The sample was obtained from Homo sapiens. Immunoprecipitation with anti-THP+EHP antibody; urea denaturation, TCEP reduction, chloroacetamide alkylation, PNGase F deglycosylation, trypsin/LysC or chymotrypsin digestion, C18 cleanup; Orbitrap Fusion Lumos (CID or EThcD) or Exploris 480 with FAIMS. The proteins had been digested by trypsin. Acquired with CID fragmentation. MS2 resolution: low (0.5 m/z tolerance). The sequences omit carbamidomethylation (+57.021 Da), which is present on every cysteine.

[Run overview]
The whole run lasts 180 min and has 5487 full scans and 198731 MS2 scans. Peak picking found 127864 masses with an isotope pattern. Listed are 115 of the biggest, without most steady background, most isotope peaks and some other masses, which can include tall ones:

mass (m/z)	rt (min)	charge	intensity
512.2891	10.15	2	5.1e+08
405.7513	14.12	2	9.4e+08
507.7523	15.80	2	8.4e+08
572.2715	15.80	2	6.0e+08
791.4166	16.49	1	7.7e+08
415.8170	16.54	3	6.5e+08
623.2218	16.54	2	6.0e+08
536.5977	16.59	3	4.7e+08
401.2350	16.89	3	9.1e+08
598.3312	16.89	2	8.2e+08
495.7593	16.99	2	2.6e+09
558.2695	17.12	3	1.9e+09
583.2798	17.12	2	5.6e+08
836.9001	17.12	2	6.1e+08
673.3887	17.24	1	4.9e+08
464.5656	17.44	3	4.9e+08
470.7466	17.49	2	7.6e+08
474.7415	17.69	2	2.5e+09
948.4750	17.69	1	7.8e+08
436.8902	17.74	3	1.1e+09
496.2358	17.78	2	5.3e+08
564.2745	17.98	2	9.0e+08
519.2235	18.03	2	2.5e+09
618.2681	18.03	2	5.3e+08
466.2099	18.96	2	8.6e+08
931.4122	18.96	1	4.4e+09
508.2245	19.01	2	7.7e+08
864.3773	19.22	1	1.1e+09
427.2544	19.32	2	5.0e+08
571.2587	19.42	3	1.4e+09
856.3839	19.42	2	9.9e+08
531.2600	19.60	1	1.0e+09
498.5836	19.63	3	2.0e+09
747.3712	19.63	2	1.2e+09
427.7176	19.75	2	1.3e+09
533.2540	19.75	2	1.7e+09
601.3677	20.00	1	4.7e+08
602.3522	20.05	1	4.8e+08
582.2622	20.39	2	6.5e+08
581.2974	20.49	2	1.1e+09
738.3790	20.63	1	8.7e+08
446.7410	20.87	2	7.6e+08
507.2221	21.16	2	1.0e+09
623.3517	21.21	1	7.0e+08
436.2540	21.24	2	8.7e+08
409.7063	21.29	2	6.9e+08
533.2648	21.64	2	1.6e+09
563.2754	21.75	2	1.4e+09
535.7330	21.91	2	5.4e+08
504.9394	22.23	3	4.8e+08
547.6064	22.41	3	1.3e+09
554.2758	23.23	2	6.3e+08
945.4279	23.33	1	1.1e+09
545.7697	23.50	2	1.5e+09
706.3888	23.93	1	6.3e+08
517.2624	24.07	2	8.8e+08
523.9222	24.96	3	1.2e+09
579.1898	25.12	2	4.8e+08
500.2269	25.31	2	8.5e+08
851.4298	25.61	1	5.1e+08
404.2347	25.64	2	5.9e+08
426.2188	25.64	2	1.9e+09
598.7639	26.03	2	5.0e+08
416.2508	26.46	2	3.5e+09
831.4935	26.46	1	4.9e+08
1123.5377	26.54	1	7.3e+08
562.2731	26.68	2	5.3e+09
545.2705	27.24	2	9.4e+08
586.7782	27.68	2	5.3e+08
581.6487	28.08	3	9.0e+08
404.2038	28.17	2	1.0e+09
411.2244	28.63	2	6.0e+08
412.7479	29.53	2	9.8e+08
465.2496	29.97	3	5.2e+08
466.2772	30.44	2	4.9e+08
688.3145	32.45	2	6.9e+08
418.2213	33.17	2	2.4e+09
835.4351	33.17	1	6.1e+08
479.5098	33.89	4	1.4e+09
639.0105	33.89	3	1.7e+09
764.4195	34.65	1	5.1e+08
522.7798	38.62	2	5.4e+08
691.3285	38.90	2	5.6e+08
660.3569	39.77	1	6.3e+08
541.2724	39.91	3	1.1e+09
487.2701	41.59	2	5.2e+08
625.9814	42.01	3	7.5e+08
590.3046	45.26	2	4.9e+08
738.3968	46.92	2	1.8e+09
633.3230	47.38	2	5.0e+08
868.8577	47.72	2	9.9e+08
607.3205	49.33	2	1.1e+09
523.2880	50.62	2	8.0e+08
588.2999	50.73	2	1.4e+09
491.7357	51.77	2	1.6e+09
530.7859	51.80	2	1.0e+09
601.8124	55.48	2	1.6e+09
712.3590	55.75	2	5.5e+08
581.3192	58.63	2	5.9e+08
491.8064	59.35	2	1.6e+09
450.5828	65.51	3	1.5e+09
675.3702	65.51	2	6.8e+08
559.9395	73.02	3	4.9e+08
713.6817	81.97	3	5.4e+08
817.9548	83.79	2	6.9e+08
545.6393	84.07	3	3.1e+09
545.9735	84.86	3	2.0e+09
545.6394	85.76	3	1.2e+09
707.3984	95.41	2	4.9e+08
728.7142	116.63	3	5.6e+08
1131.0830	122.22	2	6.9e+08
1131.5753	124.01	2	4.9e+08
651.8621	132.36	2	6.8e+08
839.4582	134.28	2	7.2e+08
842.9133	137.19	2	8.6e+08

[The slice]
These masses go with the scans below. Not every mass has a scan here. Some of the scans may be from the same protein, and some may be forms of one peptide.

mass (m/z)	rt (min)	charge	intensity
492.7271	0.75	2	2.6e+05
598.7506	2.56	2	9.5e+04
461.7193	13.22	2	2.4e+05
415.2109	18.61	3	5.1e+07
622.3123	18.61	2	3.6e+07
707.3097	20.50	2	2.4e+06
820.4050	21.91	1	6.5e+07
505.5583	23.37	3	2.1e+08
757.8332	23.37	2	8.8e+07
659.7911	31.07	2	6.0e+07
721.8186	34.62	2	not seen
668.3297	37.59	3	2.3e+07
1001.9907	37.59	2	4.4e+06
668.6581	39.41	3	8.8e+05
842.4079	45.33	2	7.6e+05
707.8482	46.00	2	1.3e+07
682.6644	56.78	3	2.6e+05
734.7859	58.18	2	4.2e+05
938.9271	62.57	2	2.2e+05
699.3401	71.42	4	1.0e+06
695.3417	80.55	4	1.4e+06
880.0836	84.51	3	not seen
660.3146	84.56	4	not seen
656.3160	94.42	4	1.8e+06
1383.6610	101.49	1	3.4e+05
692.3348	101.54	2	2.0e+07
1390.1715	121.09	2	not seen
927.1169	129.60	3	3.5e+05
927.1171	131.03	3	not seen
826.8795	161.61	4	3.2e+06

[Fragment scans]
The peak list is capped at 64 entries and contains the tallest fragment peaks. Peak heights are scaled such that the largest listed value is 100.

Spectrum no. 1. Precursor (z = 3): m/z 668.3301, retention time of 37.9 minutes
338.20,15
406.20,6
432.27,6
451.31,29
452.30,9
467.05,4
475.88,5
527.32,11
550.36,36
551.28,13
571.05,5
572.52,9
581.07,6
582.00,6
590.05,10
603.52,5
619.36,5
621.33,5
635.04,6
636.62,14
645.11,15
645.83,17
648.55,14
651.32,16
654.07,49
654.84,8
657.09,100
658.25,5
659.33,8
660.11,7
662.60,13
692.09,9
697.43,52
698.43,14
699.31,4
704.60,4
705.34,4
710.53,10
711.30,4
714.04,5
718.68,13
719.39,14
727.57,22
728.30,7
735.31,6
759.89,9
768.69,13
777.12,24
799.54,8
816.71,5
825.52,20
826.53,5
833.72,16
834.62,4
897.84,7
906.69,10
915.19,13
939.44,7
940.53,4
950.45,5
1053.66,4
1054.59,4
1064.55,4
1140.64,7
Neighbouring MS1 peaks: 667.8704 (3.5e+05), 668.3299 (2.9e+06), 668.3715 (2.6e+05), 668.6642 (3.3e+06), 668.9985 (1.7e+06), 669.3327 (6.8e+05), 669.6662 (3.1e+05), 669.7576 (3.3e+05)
Matched peaks:
338.20 y2
406.20 b3
432.27 b7++
451.31 y3
452.30 y3 13C
475.88 b8++
527.32 y8++
550.36 y4
551.28 y4 13C
571.05 y9++
590.05 b10++
621.33 b5
635.04 y10++
654.07 b11++
662.60 parent-H2O+++
692.09 y11++
697.43 y5
698.43 y5 13C
727.57 b12++
735.31 b6
777.12 b13++
799.54 y13++
825.52 y6
826.53 y6 13C
833.72 b14++
915.19 b15++
939.44 y7
940.53 y7 13C
950.45 b8
1053.66 y8
1064.55 b9
1140.64 y9
Match: KYNSQNQSNNQFVLYR
Certainty: 99%
Runners-up: none found
Protein: Kininogen-1 (KNG1, P01042)

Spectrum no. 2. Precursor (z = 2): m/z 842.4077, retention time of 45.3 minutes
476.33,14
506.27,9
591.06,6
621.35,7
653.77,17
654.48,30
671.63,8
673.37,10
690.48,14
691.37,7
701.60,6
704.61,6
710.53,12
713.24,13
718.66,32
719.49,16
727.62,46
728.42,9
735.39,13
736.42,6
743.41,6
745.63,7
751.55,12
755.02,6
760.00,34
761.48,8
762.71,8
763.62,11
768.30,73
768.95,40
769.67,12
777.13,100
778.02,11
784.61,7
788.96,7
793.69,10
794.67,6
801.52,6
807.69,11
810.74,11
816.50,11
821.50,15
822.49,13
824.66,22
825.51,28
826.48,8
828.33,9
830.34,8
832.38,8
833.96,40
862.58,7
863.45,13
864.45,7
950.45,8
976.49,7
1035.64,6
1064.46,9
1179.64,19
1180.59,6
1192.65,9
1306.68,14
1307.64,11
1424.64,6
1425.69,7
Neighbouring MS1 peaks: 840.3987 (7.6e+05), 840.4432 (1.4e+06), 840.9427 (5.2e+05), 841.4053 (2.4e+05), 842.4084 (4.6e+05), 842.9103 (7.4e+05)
Relative to scan 1, this peptide measures about 319.17 Da lighter. Shared peaks include that scan's b5, b6, b8, b9, b12++ and b13++. Moved by the same mass: scan 1's y6 to 506.27 (y4 here), y9 to 821.50 (y7 here).
Matched peaks:
476.33 b4-NH3
506.27 y4
621.35 b5
727.62 b12++
735.39 b6
736.42 b6 13C
777.13 b13++
821.50 y7
863.45 b7
864.45 b7 13C
950.45 b8
1064.46 b9
1306.68 b11
1307.64 b11 13C
1425.69 a12
Match: KYNSQNQSNNQFVL
Certainty: 99%
Runners-up: none found
Protein: Kininogen-1 (KNG1, P01042)

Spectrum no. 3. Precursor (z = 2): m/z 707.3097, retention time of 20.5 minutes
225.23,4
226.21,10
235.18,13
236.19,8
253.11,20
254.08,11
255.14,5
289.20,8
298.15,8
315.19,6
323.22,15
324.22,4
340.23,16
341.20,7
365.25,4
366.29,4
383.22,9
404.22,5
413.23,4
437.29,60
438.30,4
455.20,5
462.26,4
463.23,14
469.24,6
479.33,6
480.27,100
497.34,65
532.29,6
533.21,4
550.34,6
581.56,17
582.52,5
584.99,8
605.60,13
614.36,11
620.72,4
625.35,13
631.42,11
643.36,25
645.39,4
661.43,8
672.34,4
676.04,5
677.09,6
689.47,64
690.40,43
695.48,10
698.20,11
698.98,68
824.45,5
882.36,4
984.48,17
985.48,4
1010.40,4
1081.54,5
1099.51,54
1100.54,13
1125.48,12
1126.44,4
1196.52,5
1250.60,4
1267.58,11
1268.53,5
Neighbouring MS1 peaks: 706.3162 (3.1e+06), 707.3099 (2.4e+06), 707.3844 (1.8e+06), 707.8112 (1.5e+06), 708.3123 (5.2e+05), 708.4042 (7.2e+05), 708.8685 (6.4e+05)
Matched peaks:
289.20 y3
298.15 b2-NH3
315.19 b2
404.22 y4
413.23 b3-NH3
532.29 y5
550.34 y9++
614.36 y10++
695.48 y6
698.20 parent-H2O++
824.45 y7
882.36 b6
984.48 y8
985.48 y8 13C
1010.40 b7
1081.54 y9-H2O
1099.51 y9
1100.54 y9 13C
1125.48 b8
1126.44 b8 13C
1196.52 b9
1250.60 b10-NH3
1267.58 b10
1268.53 b10 13C
Match: WQDCEYKDAAK
Certainty: 99%
Runners-up: none found
Protein: Kininogen-1 (KNG1, P01042)

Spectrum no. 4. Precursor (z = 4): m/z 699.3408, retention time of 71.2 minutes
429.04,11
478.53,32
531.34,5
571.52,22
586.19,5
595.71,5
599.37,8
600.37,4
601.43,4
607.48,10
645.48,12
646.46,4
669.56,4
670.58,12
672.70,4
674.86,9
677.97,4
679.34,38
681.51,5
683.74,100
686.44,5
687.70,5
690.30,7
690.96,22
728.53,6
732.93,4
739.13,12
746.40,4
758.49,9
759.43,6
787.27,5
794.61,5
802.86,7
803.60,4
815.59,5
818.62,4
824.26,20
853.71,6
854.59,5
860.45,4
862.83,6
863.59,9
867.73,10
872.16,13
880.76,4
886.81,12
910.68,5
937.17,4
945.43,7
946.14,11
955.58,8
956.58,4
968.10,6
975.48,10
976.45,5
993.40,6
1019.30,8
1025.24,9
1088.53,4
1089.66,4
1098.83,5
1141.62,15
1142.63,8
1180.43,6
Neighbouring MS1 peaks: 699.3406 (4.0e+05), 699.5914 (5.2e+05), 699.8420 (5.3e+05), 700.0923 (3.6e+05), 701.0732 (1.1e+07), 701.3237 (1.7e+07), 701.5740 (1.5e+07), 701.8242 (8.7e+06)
Matched peaks:
531.34 y4
599.37 b5
600.37 b5 13C
607.48 y15+++
645.48 y5
646.46 y5 13C
670.58 y11++
683.74 y17+++
739.13 y12++
746.40 b6
758.49 y6
759.43 y6 13C
815.59 b14++
853.71 y14++
860.45 b7
867.73 y21+++
872.16 b15++
886.81 y22+++
910.68 y15++
945.43 b16++
968.10 y16++
975.48 b8
976.45 b8 13C
1019.30 b17++
1025.24 y17++
Match: HGIQYFNN(+0.98)NTQHSSLFM(+15.99)LNEVKR
Certainty: 70%
Runners-up: HGIQYFNNN(+0.98)TQHSSLFM(+15.99)LNEVKR (15%)
The fragments leave the site open.
Protein: Kininogen-1 (KNG1, P01042)

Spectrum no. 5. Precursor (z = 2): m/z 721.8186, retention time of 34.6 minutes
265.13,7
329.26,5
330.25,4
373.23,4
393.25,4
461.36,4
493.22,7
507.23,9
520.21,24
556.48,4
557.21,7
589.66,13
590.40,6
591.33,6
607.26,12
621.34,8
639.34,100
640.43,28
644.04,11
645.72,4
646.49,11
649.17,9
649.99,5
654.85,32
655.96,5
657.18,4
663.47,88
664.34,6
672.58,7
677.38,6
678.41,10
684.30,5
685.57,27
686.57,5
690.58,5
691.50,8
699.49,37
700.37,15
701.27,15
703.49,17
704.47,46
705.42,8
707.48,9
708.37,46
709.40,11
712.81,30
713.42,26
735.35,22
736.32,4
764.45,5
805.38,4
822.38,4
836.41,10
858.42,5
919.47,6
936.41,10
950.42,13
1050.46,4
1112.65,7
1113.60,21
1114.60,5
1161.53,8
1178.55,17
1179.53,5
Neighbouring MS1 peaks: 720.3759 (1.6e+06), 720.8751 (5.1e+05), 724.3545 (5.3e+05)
Matched peaks:
265.13 y2
393.25 y3
493.22 b4
507.23 y4
607.26 b5
621.34 y5
708.37 y6
709.40 y6 13C
712.81 parent-H2O++
735.35 b6
736.32 b6 13C
805.38 b7-NH3
822.38 b7
836.41 y7
919.47 b8-NH3
936.41 b8
950.42 y8
1050.46 b9
1161.53 b10-NH3
1178.55 b10
1179.53 b10 13C
Match: YNSQNQSNNQFV
Certainty: 99%
Runners-up: none found
Protein: Kininogen-1 (KNG1, P01042)

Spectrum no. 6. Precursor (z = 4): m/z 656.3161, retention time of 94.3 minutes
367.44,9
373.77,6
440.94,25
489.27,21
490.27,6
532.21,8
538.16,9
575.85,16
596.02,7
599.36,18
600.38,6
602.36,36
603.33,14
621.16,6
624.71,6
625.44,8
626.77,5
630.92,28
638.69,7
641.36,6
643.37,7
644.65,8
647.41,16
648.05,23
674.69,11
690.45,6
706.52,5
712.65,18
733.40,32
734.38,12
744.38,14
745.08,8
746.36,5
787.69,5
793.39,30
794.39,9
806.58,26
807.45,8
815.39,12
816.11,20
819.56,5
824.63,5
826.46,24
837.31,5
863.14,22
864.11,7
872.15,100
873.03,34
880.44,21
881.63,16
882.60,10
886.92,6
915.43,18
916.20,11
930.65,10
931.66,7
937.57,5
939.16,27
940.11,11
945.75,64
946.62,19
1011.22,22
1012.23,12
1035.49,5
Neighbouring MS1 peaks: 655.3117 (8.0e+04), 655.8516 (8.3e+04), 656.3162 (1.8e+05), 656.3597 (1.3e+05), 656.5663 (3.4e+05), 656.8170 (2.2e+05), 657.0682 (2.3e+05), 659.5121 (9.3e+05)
Matched peaks:
367.44 y6++
373.77 b6++
440.94 y7++
489.27 y4
490.27 y4 13C
599.36 b5
600.38 b5 13C
602.36 y5
603.33 y5 13C
630.92 b16+++
733.40 y6
734.38 y6 13C
746.36 b6
793.39 b20+++
806.58 b14-H2O++
815.39 b14++ or y14-H2O++
824.63 y14++
863.14 b15-H2O++
872.15 b15++
880.44 y7
939.16 y16++
945.75 b16++
1011.22 b17++
Match: HGIQYFN(+0.98)NNTQHSSLFMLNEVK
Certainty: 35%
Runners-up: HGIQYFNN(+0.98)NTQHSSLFMLNEVK (35%); HGIQYFNNN(+0.98)TQHSSLFMLNEVK (20%); HGIQYFNNNTQ(+0.98)HSSLFMLNEVK (5%)
The fragments leave the site open.
Protein: Kininogen-1 (KNG1, P01042)

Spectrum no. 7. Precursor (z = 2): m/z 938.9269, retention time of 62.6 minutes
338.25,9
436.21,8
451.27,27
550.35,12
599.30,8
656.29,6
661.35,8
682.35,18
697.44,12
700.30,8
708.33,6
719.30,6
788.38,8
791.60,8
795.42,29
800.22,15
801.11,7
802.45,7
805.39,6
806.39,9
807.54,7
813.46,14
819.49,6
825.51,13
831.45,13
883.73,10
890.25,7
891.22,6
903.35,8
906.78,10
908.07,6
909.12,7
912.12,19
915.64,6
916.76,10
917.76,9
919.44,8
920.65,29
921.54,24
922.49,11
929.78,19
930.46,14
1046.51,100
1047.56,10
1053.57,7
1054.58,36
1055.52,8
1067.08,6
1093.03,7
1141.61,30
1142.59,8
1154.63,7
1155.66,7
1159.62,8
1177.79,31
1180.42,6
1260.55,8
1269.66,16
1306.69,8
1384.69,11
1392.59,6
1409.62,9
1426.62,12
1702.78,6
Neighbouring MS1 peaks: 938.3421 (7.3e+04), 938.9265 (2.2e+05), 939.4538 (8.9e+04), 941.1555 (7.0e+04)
Matched peaks:
338.25 y2
451.27 y3
550.35 y4
697.44 y5
708.33 a6
719.30 b6-NH3
791.60 y13-H2O++
805.39 b7-H2O
806.39 b7-NH3
825.51 y6
919.44 b8-H2O
929.78 parent-H2O++
1054.58 y8
1055.52 y8 13C
1141.61 y9
1142.59 y9 13C
1180.42 b10
1269.66 y10
1384.69 y11
1409.62 b12-NH3
1426.62 b12
1702.78 b14
Match: YNSQN(+0.98)QSNN(+0.98)QFVLYR
Certainty: 45%
Runners-up: YNSQN(+0.98)QSN(+0.98)NQFVLYR (35%); something else (20%)
The fragments leave the site open.
Protein: Kininogen-1 (KNG1, P01042), if the peptide is right

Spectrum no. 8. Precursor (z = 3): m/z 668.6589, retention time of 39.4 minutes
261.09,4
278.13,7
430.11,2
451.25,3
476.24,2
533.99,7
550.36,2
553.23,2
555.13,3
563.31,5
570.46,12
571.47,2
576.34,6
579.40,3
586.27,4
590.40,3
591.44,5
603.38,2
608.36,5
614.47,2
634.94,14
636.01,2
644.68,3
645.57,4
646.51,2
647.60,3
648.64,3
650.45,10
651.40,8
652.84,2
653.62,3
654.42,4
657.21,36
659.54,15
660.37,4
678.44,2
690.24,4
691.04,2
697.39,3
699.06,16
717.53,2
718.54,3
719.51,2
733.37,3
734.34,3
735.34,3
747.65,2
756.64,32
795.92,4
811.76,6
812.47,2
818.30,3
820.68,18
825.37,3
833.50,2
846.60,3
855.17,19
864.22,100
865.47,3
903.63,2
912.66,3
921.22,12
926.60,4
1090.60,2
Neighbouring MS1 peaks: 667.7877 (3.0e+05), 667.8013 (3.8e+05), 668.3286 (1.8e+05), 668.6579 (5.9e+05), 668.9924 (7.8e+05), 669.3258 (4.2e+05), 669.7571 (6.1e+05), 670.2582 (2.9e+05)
Matched peaks:
451.25 y3
550.36 y4
590.40 b10++
654.42 b11++
697.39 y5
756.64 y12++
Match: KYNSQNQSN(+0.98)NQFVLYR
Certainty: 30%
Runners-up: KYNSQNQSNN(+0.98)QFVLYR (25%); KYNSQNQ(+0.98)SNNQFVLYR (15%); KYNSQN(+0.98)QSNNQFVLYR (15%); something else (15%)
The fragments leave the site open.
Protein: Kininogen-1 (KNG1, P01042)

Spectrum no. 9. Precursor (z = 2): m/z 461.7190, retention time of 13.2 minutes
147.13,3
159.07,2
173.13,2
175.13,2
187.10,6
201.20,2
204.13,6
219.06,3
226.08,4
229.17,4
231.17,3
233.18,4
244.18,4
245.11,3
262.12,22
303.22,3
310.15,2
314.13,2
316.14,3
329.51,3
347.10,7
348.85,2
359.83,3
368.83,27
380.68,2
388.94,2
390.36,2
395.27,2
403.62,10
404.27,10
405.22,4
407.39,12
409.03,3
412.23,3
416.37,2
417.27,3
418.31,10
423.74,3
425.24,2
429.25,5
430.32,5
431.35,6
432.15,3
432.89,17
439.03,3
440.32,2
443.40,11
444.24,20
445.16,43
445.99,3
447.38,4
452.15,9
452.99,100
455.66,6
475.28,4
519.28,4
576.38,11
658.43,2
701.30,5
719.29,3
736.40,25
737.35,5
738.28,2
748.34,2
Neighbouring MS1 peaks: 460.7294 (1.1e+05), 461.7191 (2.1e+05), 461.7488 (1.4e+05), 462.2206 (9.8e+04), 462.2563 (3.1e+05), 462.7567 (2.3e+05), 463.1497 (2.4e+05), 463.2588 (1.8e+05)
Matched peaks:
147.13 y1
159.07 a2
204.13 y2
303.22 y3
347.10 b3
368.83 y7++
404.27 y4
452.99 parent-H2O++
475.28 y5
519.28 b5
576.38 y6
701.30 b7-H2O
719.29 b7
736.40 y7
737.35 y7 13C
Match: GECTATVGK
Certainty: 99%
Runners-up: none found
Protein: Kininogen-1 (KNG1, P01042)

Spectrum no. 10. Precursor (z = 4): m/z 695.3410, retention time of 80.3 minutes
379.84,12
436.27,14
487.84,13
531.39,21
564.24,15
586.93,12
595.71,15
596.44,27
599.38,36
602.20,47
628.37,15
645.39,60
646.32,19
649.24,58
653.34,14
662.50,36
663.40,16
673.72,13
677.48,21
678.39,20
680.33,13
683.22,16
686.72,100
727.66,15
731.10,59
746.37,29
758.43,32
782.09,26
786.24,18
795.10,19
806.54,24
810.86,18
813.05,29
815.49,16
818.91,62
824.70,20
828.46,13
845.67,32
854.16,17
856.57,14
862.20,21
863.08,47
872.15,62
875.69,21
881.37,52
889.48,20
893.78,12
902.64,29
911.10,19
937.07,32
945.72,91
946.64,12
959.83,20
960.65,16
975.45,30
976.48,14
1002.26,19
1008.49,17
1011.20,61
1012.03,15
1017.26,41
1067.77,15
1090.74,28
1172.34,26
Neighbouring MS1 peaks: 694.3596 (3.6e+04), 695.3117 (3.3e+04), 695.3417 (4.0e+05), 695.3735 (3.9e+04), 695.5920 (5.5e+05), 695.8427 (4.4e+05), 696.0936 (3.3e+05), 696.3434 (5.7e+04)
Matched peaks:
379.84 y6++
436.27 b4
531.39 y4
599.38 b5
602.20 y15+++
628.37 y5-NH3
645.39 y5
646.32 y5 13C
662.50 y11++
731.10 y12++
746.37 b6
758.43 y6
795.10 y13++
806.54 b14-H2O++
815.49 b14++
845.67 y14++
872.15 b15++
881.37 y22+++
889.48 y7
902.64 y15++
945.72 b16++
975.45 b8
976.48 b8 13C
1011.20 b17++
1017.26 y17++
1067.77 b18++
1090.74 y18++
1172.34 y19++
Match: HGIQYFNN(+0.98)NTQHSSLFMLNEVKR
Certainty: 60%
Runners-up: HGIQYFN(+0.98)NNTQHSSLFMLNEVKR (20%); HGIQYFNNN(+0.98)TQHSSLFMLNEVKR (15%)
The fragments leave the site open.
Protein: Kininogen-1 (KNG1, P01042)

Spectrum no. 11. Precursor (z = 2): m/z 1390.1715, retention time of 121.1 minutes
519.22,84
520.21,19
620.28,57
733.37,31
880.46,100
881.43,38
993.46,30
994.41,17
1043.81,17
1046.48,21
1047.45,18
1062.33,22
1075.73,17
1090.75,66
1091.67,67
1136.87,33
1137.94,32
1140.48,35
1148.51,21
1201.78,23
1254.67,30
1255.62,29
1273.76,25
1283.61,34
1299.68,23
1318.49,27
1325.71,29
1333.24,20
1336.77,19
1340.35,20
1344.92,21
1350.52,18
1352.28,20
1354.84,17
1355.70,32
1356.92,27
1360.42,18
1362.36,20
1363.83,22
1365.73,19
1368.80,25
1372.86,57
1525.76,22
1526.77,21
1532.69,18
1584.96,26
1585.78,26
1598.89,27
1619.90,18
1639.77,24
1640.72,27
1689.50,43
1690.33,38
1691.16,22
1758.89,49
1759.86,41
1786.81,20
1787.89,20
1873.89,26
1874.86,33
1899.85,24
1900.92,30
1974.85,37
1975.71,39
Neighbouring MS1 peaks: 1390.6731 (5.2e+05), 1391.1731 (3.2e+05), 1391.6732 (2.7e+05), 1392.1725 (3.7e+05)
Matched peaks:
519.22 y4
520.21 y4 13C
620.28 y5
733.37 y6
880.46 y7
881.43 y7 13C
993.46 y8
994.41 y8 13C
1140.48 y9
1201.78 y20++
1254.67 y10
1255.62 y10 13C
1365.73 y11-H2O
1525.76 b13
1526.77 b13 13C
1598.89 y13
1639.77 b14
1640.72 b14 13C
1758.89 y14
1759.86 y14 13C
1786.81 b15
1787.89 b15 13C
1873.89 y15
1874.86 y15 13C
1899.85 b16
1900.92 b16 13C
1974.85 y16
1975.71 y16 13C
Match: ITYSIVQTN(+0.98)CSKENFLFLTPDCK
Certainty: 95%
Runners-up: none found
Protein: Kininogen-1 (KNG1, P01042)

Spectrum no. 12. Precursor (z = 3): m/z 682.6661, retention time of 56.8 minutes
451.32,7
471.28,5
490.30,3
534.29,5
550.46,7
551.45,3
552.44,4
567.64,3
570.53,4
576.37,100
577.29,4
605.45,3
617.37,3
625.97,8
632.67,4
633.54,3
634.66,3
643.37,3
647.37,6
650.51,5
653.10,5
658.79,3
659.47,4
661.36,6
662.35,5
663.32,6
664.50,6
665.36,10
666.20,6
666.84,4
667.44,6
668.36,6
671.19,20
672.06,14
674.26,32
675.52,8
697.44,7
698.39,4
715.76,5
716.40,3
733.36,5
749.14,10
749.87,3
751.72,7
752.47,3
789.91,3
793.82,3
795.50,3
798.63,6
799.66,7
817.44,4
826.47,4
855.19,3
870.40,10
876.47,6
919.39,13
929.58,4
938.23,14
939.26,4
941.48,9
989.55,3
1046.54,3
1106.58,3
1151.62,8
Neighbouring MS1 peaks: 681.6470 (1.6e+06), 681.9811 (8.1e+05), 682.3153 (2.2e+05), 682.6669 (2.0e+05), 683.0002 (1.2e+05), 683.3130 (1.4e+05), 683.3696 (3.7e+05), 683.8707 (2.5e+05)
Compared with scan 1, the neutral mass is about 43.01 Da heavier. The peaks in common include that scan's y3, y4 and y5. Moved by the same mass, divided by the ion's charge: that scan's b5 to 664.50, b11++ to 675.52, b12++ to 749.14.
Matched peaks:
451.32 y3
550.46 y4
551.45 y4 13C
664.50 b5
675.52 b11++
697.44 y5
698.39 y5 13C
749.14 b12++
938.23 y15++
Match: (+43.01)-KYNSQNQSNNQFVLYR
Certainty: 80%
Runners-up: something else (20%)
Protein: Kininogen-1 (KNG1, P01042), if the peptide is right

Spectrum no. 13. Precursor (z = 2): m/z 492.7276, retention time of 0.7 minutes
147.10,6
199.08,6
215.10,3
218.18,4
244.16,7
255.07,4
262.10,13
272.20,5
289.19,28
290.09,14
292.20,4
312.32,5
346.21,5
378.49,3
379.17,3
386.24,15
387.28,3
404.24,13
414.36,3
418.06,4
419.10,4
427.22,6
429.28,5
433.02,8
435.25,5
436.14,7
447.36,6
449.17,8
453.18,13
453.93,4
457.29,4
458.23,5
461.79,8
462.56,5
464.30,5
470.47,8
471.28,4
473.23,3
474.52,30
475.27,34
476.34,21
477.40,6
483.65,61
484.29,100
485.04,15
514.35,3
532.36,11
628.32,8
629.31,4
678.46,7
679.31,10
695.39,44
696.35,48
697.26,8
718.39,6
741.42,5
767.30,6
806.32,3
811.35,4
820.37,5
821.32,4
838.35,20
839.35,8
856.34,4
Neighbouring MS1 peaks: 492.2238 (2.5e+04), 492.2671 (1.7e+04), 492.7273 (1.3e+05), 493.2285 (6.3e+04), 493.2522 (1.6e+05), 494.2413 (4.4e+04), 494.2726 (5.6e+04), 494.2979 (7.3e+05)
Relative to scan 3, the neutral mass is about 429.16 Da lighter. The peaks in common include that scan's y3, y4, y5 and y6. Moved by the same mass: that scan's b6 to 453.18 (b3 here), b8 to 696.35 (b5 here), b9 to 767.30 (b6 here), b10 to 838.35 (b7 here).
Matched peaks:
147.10 y1
218.18 y2
262.10 a2
289.19 y3
290.09 b2
386.24 y4-H2O
404.24 y4
435.25 b3-H2O
453.18 b3
483.65 parent-H2O++
514.35 y5-H2O
532.36 y5
679.31 b5-NH3
695.39 y6
696.35 b5
697.26 b5 13C
767.30 b6
820.37 b7-H2O
838.35 b7
839.35 b7 13C
Match: CEYKDAAK
Certainty: 99%
Runners-up: none found
Protein: Kininogen-1 (KNG1, P01042)

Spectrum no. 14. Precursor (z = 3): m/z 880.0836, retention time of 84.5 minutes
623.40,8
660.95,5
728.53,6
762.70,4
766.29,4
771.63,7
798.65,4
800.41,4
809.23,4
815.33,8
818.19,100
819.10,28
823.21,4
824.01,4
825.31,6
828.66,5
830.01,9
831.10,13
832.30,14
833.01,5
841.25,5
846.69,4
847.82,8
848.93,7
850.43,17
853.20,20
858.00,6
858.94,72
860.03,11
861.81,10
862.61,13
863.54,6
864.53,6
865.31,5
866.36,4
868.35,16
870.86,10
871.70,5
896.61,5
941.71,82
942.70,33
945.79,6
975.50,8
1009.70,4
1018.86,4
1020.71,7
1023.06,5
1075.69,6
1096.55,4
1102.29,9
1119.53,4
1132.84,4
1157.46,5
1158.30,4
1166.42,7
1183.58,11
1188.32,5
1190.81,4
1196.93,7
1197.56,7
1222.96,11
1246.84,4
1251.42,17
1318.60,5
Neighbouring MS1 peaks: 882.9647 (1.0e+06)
Matched peaks:
660.95 y11++
832.30 y14++ or a7
975.50 b8
1096.55 y9
1102.29 y18++
1183.58 y10
1222.96 y20++
1251.42 y21++
1318.60 b11
Match: HGIQYFNN(+0.98)NTQHSSLFM(+15.99)LNEVK
Certainty: 60%
Runners-up: HGIQYFN(+0.98)NNTQHSSLFM(+15.99)LNEVK (25%); HGIQYFNNN(+0.98)TQHSSLFM(+15.99)LNEVK (5%)
The fragments leave the site open.
Protein: Kininogen-1 (KNG1, P01042)

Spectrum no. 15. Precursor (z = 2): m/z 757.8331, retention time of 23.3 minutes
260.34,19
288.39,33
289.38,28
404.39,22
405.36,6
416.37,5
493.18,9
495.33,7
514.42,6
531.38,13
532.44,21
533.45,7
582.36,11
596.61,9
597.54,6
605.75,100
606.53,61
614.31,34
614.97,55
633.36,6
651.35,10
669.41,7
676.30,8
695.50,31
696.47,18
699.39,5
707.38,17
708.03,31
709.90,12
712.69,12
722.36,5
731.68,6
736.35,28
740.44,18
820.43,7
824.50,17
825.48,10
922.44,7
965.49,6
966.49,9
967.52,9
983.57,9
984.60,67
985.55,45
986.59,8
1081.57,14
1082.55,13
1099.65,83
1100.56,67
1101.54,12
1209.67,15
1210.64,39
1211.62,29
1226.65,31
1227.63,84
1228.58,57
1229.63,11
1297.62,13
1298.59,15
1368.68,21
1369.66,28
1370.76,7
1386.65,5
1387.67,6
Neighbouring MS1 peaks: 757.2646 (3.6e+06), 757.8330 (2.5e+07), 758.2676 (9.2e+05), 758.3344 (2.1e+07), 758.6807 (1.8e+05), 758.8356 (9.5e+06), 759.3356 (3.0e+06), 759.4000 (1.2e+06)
Against scan 3, this peptide measures about 101.05 Da heavier. Recurring here: that scan's y3, y4, y5, y6, y7, y8 and y9. Moved by the same mass: that scan's b2 to 416.37 (b3 here), b6 to 983.57 (b7 here), b8 to 1226.65 (b9 here), b9 to 1297.62 (b10 here), b10 to 1368.68 (b11 here).
Matched peaks:
260.34 a2
288.39 b2
289.38 y3
404.39 y4
405.36 y4 13C
416.37 b3
493.18 y8++
531.38 b4
532.44 y5
533.45 y5 13C
695.50 y6
696.47 y6 13C
707.38 y11++
820.43 b6
824.50 y7
825.48 y7 13C
965.49 b7-H2O
966.49 b7-NH3
983.57 b7
984.60 y8
985.55 y8 13C
1081.57 y9-H2O
1099.65 y9
1100.56 y9 13C
1209.67 y10-H2O or b9-NH3
1210.64 y10-NH3
1211.62 y10-NH3 13C
1226.65 b9
1227.63 y10
1228.58 y10 13C
1297.62 b10
1368.68 b11
Match: TWQDCEYKDAAK
Certainty: 99%
Runners-up: none found
Protein: Kininogen-1 (KNG1, P01042)

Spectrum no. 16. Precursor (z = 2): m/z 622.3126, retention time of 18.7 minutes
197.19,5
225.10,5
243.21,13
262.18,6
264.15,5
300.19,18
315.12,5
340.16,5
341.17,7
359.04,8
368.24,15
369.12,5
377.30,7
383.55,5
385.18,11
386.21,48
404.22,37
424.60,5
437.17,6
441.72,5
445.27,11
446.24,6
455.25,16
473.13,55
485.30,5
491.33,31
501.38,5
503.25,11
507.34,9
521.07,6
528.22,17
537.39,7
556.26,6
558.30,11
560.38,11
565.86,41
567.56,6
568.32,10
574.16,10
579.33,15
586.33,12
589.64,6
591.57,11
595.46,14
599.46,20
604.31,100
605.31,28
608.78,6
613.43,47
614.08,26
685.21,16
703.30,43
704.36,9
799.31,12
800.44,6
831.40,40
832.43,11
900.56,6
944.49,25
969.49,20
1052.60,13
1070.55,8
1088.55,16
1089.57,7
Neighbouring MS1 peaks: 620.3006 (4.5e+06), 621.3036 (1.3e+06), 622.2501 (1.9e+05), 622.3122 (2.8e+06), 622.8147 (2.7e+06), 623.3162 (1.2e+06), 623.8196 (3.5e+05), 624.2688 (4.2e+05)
Matched peaks:
225.10 y2-H2O
243.21 y2
300.19 b3
385.18 a4
445.27 y4
473.13 y8++
528.22 y9-H2O++
537.39 y9++
556.26 y5-H2O
565.86 y10++
574.16 y5
613.43 parent-H2O++
685.21 y6-H2O
703.30 y6
704.36 y6 13C
799.31 b7
800.44 b7 13C
831.40 y7
832.43 y7 13C
900.56 b8
944.49 y8
1070.55 b10-H2O
1088.55 b10
1089.57 b10 13C
Match: IGEIKEETTSH
Certainty: 99%
Runners-up: none found
Protein: a variant or close relative of Kininogen-1 (KNG1, P01042)

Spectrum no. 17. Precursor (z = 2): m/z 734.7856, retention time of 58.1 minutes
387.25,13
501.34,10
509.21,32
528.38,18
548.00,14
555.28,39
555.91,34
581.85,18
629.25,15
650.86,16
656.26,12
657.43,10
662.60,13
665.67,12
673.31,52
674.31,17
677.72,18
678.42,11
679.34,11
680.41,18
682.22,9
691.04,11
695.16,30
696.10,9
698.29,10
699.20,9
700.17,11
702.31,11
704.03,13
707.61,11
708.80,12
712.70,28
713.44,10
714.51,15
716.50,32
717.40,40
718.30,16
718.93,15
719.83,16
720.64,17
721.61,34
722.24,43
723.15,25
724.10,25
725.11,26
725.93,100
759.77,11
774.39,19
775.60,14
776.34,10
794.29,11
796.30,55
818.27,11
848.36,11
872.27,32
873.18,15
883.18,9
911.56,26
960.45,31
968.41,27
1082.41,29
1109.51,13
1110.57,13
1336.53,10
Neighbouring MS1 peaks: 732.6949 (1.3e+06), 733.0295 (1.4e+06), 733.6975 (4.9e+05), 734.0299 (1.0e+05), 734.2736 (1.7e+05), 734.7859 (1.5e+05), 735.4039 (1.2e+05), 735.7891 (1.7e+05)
Matched peaks:
387.25 b3
501.34 b4
509.21 y4
656.26 b6-NH3
673.31 b6
674.31 b6 13C
695.16 y6
696.10 y6 13C
725.93 parent-H2O++
774.39 b7
796.30 y7
960.45 b9
968.41 y9
1082.41 y10
1336.53 b12
Match: SLWNGDTGECTDN
Certainty: 99%
Runners-up: none found
Protein: Kininogen-1 (KNG1, P01042)

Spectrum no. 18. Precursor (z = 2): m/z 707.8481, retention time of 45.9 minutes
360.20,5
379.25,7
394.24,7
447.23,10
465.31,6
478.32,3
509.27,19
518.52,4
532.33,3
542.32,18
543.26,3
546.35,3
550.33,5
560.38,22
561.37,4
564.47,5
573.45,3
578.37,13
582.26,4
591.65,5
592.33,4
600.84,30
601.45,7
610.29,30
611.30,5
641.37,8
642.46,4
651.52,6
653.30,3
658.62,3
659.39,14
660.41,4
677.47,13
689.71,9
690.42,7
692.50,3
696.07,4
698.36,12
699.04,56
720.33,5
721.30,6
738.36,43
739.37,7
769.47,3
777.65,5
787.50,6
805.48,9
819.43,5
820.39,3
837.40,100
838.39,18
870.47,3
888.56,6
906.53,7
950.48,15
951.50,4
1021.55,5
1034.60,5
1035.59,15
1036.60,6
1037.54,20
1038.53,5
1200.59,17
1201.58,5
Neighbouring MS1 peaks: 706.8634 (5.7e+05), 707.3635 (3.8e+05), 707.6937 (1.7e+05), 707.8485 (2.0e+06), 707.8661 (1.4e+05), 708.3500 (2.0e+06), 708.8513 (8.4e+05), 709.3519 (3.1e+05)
Compared with scan 11, this peptide measures about 1364.65 Da lighter. Shifted by that mass: scan 11's y14 to 394.24 (y3 here), y15 to 509.27 (y4 here), y16 to 610.29 (y5 here).
Matched peaks:
360.20 b3-H2O
394.24 y3
447.23 b4-H2O
465.31 b4
509.27 y4
550.33 a5
560.38 b5-H2O
578.37 b5
592.33 y5-H2O
600.84 y10++
610.29 y5
611.30 y5 13C
659.39 b6-H2O
660.41 b6-H2O 13C
677.47 b6
699.04 parent-H2O++
720.33 y6-H2O
721.30 y6-NH3
738.36 y6
739.37 y6 13C
787.50 b7-H2O
805.48 b7
819.43 y7-H2O
837.40 y7
838.39 y7 13C
888.56 b8-H2O
906.53 b8
950.48 y8
951.50 y8 13C
1021.55 b9
1037.54 y9
1038.53 y9 13C
1200.59 y10
1201.58 y10 13C
Match: ITYSIVQTN(+0.98)CSK
Certainty: 99%
Runners-up: none found
Protein: Kininogen-1 (KNG1, P01042)

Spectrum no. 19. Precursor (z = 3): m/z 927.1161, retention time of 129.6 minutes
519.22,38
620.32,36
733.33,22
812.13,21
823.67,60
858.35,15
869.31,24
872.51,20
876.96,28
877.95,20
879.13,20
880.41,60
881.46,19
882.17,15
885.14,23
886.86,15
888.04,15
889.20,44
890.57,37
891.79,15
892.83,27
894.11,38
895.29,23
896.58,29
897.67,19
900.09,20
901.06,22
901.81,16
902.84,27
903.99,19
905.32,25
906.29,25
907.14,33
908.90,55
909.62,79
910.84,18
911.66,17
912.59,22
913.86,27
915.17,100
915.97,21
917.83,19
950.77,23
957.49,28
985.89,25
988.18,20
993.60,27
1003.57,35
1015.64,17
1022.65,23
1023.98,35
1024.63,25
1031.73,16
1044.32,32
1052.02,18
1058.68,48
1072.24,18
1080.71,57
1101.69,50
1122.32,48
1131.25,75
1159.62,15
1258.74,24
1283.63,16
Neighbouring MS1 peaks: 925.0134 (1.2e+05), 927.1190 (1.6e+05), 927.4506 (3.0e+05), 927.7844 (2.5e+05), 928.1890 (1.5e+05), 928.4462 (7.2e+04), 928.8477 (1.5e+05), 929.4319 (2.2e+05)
Matched peaks:
519.22 y4
620.32 y5
733.33 y6
880.41 y7
881.46 y7 13C
894.11 b15++
906.29 b8
950.77 b16++
988.18 y16++
993.60 y8
1023.98 b17++
1052.02 y17++
1080.71 b18++
1101.69 y18++
1131.25 b19++
Match: ITYSIVQTN(+0.98)CSKENFLFLTPDCK
Certainty: 40%
Runners-up: ITYSIVQTNCSKEN(+0.98)FLFLTPDCK (40%); ITYSIVQ(+0.98)TNCSKENFLFLTPDCK (5%); something else (15%)
The fragments leave the site open.
Protein: Kininogen-1 (KNG1, P01042)

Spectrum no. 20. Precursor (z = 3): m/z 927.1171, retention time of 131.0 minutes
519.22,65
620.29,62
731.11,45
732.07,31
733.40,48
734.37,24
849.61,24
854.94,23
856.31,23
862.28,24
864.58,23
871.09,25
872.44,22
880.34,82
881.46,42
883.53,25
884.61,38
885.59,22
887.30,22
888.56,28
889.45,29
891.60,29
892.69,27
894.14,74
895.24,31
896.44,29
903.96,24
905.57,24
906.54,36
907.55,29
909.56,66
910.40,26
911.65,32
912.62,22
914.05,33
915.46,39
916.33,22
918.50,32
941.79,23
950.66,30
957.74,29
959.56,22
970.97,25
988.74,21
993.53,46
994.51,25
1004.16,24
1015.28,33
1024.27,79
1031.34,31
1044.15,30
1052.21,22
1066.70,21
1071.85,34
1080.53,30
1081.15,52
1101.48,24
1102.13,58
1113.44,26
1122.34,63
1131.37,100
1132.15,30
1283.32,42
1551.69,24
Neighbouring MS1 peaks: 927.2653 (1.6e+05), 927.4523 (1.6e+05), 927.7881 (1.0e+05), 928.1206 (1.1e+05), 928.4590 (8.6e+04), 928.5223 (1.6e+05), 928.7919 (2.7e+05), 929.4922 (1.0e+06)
Matched peaks:
519.22 y4
620.29 y5
733.40 y6
734.37 y6 13C
871.09 y14-H2O++
880.34 y7 or y14++
888.56 b8-H2O
889.45 b8-NH3 or y22+++
894.14 b15++
906.54 b8
950.66 b16++
993.53 y8
994.51 y8 13C
1024.27 b17++
1052.21 y17++
1080.53 b18++
1101.48 y18++
1131.37 b19++
1283.32 y21++
Match: ITYSIVQTN(+0.98)CSKENFLFLTPDCK
Certainty: 35%
Runners-up: ITYSIVQTNCSKEN(+0.98)FLFLTPDCK (35%); ITYSIVQ(+0.98)TNCSKENFLFLTPDCK (20%); something else (10%)
The fragments leave the site open.
Protein: Kininogen-1 (KNG1, P01042)

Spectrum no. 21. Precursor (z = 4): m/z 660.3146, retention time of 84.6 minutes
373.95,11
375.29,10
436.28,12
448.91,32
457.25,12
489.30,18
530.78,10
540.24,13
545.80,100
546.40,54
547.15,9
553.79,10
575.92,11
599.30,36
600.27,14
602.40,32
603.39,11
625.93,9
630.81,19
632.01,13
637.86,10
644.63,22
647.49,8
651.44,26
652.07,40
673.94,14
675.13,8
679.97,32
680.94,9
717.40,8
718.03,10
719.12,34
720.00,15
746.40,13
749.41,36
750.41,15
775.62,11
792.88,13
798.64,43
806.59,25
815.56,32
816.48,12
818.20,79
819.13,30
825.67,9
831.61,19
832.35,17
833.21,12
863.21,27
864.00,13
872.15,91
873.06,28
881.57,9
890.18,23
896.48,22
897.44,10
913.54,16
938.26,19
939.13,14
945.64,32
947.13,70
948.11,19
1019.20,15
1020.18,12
Matched peaks:
373.95 b6++
375.29 y3
436.28 b4
448.91 y7++
489.30 y4
599.30 b5
600.27 b5 13C
602.40 y5
603.39 y5 13C
679.97 b17+++
746.40 b6
749.41 y6
750.41 y6 13C
775.62 y13++
798.64 b20+++
815.56 b14++ or y20+++
832.35 y14++ or a7
872.15 b15++
890.18 y15++
896.48 y7
897.44 y7 13C
945.64 b16++
947.13 y16++
1019.20 b17++
Match: HGIQYFNN(+0.98)NTQHSSLFM(+15.99)LNEVK
Certainty: 50%
Runners-up: HGIQYFN(+0.98)NNTQHSSLFM(+15.99)LNEVK (20%); HGIQYFNNN(+0.98)TQHSSLFM(+15.99)LNEVK (20%); HGIQYFNNNTQ(+0.98)HSSLFM(+15.99)LNEVK (10%)
The fragments leave the site open.
Protein: Kininogen-1 (KNG1, P01042)

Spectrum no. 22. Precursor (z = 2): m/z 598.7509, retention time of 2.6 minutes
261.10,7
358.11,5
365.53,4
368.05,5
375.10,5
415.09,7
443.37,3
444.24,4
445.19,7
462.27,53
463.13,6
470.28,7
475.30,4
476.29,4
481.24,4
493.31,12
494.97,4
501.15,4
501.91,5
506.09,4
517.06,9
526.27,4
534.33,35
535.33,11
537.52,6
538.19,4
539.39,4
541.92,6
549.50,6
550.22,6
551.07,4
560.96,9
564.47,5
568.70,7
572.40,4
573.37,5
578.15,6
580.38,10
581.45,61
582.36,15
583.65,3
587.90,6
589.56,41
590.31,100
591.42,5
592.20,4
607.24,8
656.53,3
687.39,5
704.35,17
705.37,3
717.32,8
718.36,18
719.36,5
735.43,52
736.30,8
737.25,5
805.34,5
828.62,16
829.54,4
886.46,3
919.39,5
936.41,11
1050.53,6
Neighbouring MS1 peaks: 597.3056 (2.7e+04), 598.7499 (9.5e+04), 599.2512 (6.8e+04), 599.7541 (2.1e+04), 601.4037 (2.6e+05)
Compared with scan 5, the neutral mass is about 246.14 Da lighter. Recurring here: scan 5's b4, b5, b6, b8 and b9. Shifted by that mass: that scan's y6 to 462.27 (y4 here), y7 to 590.31 (y5 here), y8 to 704.35 (y6 here).
Matched peaks:
444.24 y4-H2O
445.19 y4-NH3
462.27 y4
463.13 y4 13C
475.30 b4-H2O
493.31 b4
573.37 y5-NH3
589.56 parent-H2O++
590.31 y5
591.42 y5 13C
607.24 b5
687.39 y6-NH3
704.35 y6
705.37 y6 13C
717.32 b6-H2O
718.36 b6-NH3
719.36 b6-NH3 13C
735.43 b6
736.30 b6 13C
805.34 b7-NH3
936.41 b8
1050.53 b9
Match: YNSQNQSNNQ
Certainty: 99%
Runners-up: none found
Protein: Kininogen-1 (KNG1, P01042)

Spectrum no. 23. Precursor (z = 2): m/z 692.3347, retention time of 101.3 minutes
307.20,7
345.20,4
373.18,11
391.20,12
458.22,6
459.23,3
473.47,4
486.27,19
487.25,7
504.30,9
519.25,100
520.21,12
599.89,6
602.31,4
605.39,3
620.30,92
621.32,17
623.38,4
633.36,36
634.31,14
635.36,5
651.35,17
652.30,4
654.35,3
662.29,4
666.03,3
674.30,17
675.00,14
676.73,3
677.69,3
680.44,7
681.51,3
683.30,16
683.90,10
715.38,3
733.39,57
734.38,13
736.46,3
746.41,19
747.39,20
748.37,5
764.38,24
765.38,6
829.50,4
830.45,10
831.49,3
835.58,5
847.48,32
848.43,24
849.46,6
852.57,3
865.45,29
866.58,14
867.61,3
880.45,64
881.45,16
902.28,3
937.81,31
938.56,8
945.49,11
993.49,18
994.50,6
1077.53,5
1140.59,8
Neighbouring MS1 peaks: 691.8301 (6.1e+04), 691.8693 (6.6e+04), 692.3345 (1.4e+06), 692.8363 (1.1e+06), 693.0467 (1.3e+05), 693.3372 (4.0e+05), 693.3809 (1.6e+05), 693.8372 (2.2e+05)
Relative to scan 11, the neutral mass is about 1395.67 Da lighter. The peaks in common include that scan's y4, y5, y6, y7, y8 and y9. Moved by the same mass: that scan's b15 to 391.20 (b3 here), b16 to 504.30 (b4 here).
Matched peaks:
307.20 y2
373.18 b3-H2O
391.20 b3
486.27 b4-H2O
504.30 b4
519.25 y4
520.21 y4 13C
602.31 y5-H2O
620.30 y5
621.32 y5 13C
623.38 a5
633.36 b5-H2O
651.35 b5
652.30 b5 13C
683.30 parent-H2O++
715.38 y6-H2O
733.39 y6
734.38 y6 13C
736.46 a6
746.41 b6-H2O
747.39 b6-NH3
748.37 b6-NH3 13C
764.38 b6
765.38 b6 13C
847.48 b7-H2O
865.45 b7
866.58 b7 13C
880.45 y7
881.45 y7 13C
945.49 b8-NH3
993.49 y8
994.50 y8 13C
1077.53 b9
1140.59 y9
Match: ENFLFLTPDCK
Certainty: 99%
Runners-up: none found
Protein: Kininogen-1 (KNG1, P01042)

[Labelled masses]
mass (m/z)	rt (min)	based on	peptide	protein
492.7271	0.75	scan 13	CEYKDAAK	KNG1
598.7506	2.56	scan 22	YNSQNQSNNQ	KNG1
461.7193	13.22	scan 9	GECTATVGK	KNG1
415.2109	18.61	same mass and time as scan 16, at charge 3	IGEIKEETTSH	a variant or close relative of KNG1
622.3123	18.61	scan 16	IGEIKEETTSH	a variant or close relative of KNG1
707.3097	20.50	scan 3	WQDCEYKDAAK	KNG1
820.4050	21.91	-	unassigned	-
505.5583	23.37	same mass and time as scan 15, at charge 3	TWQDCEYKDAAK	KNG1
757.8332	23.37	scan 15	TWQDCEYKDAAK	KNG1
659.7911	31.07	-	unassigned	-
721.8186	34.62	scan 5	YNSQNQSNNQFV	KNG1
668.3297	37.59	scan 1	KYNSQNQSNNQFVLYR	KNG1
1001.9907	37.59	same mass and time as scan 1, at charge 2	KYNSQNQSNNQFVLYR	KNG1
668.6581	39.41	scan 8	KYNSQNQSN(+0.98)NQFVLYR (site uncertain)	KNG1
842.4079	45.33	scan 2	KYNSQNQSNNQFVL	KNG1
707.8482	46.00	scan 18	ITYSIVQTN(+0.98)CSK	KNG1
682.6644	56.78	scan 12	(+43.01)-KYNSQNQSNNQFVLYR (uncertain)	KNG1, if the peptide is right
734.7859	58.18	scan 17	SLWNGDTGECTDN	KNG1
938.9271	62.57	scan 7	YNSQN(+0.98)QSNN(+0.98)QFVLYR (only a guess)	KNG1, if the peptide is right
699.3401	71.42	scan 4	HGIQYFNN(+0.98)NTQHSSLFM(+15.99)LNEVKR (site uncertain)	KNG1
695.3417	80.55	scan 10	HGIQYFNN(+0.98)NTQHSSLFMLNEVKR (site uncertain)	KNG1
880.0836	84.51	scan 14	HGIQYFNN(+0.98)NTQHSSLFM(+15.99)LNEVK (site uncertain)	KNG1
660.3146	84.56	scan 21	HGIQYFNN(+0.98)NTQHSSLFM(+15.99)LNEVK (site uncertain)	KNG1
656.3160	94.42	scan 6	HGIQYFN(+0.98)NNTQHSSLFMLNEVK (site uncertain)	KNG1
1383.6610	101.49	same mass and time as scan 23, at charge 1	ENFLFLTPDCK	KNG1
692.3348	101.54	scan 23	ENFLFLTPDCK	KNG1
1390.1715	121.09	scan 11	ITYSIVQTN(+0.98)CSKENFLFLTPDCK	KNG1
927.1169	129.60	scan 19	ITYSIVQTN(+0.98)CSKENFLFLTPDCK (site uncertain)	KNG1
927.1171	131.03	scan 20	ITYSIVQTN(+0.98)CSKENFLFLTPDCK (site uncertain)	KNG1
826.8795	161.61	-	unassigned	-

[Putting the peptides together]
- Scans 1, 2, 3, 4, 5, 6, 8, 9, 10, 11, 13, 14, 15, 16, 17, 18, 19, 20, 21, 22 and 23: 15 peptides of Kininogen-1 (KNG1, P01042) or of its close relatives. Scans 7 and 12 may belong here too.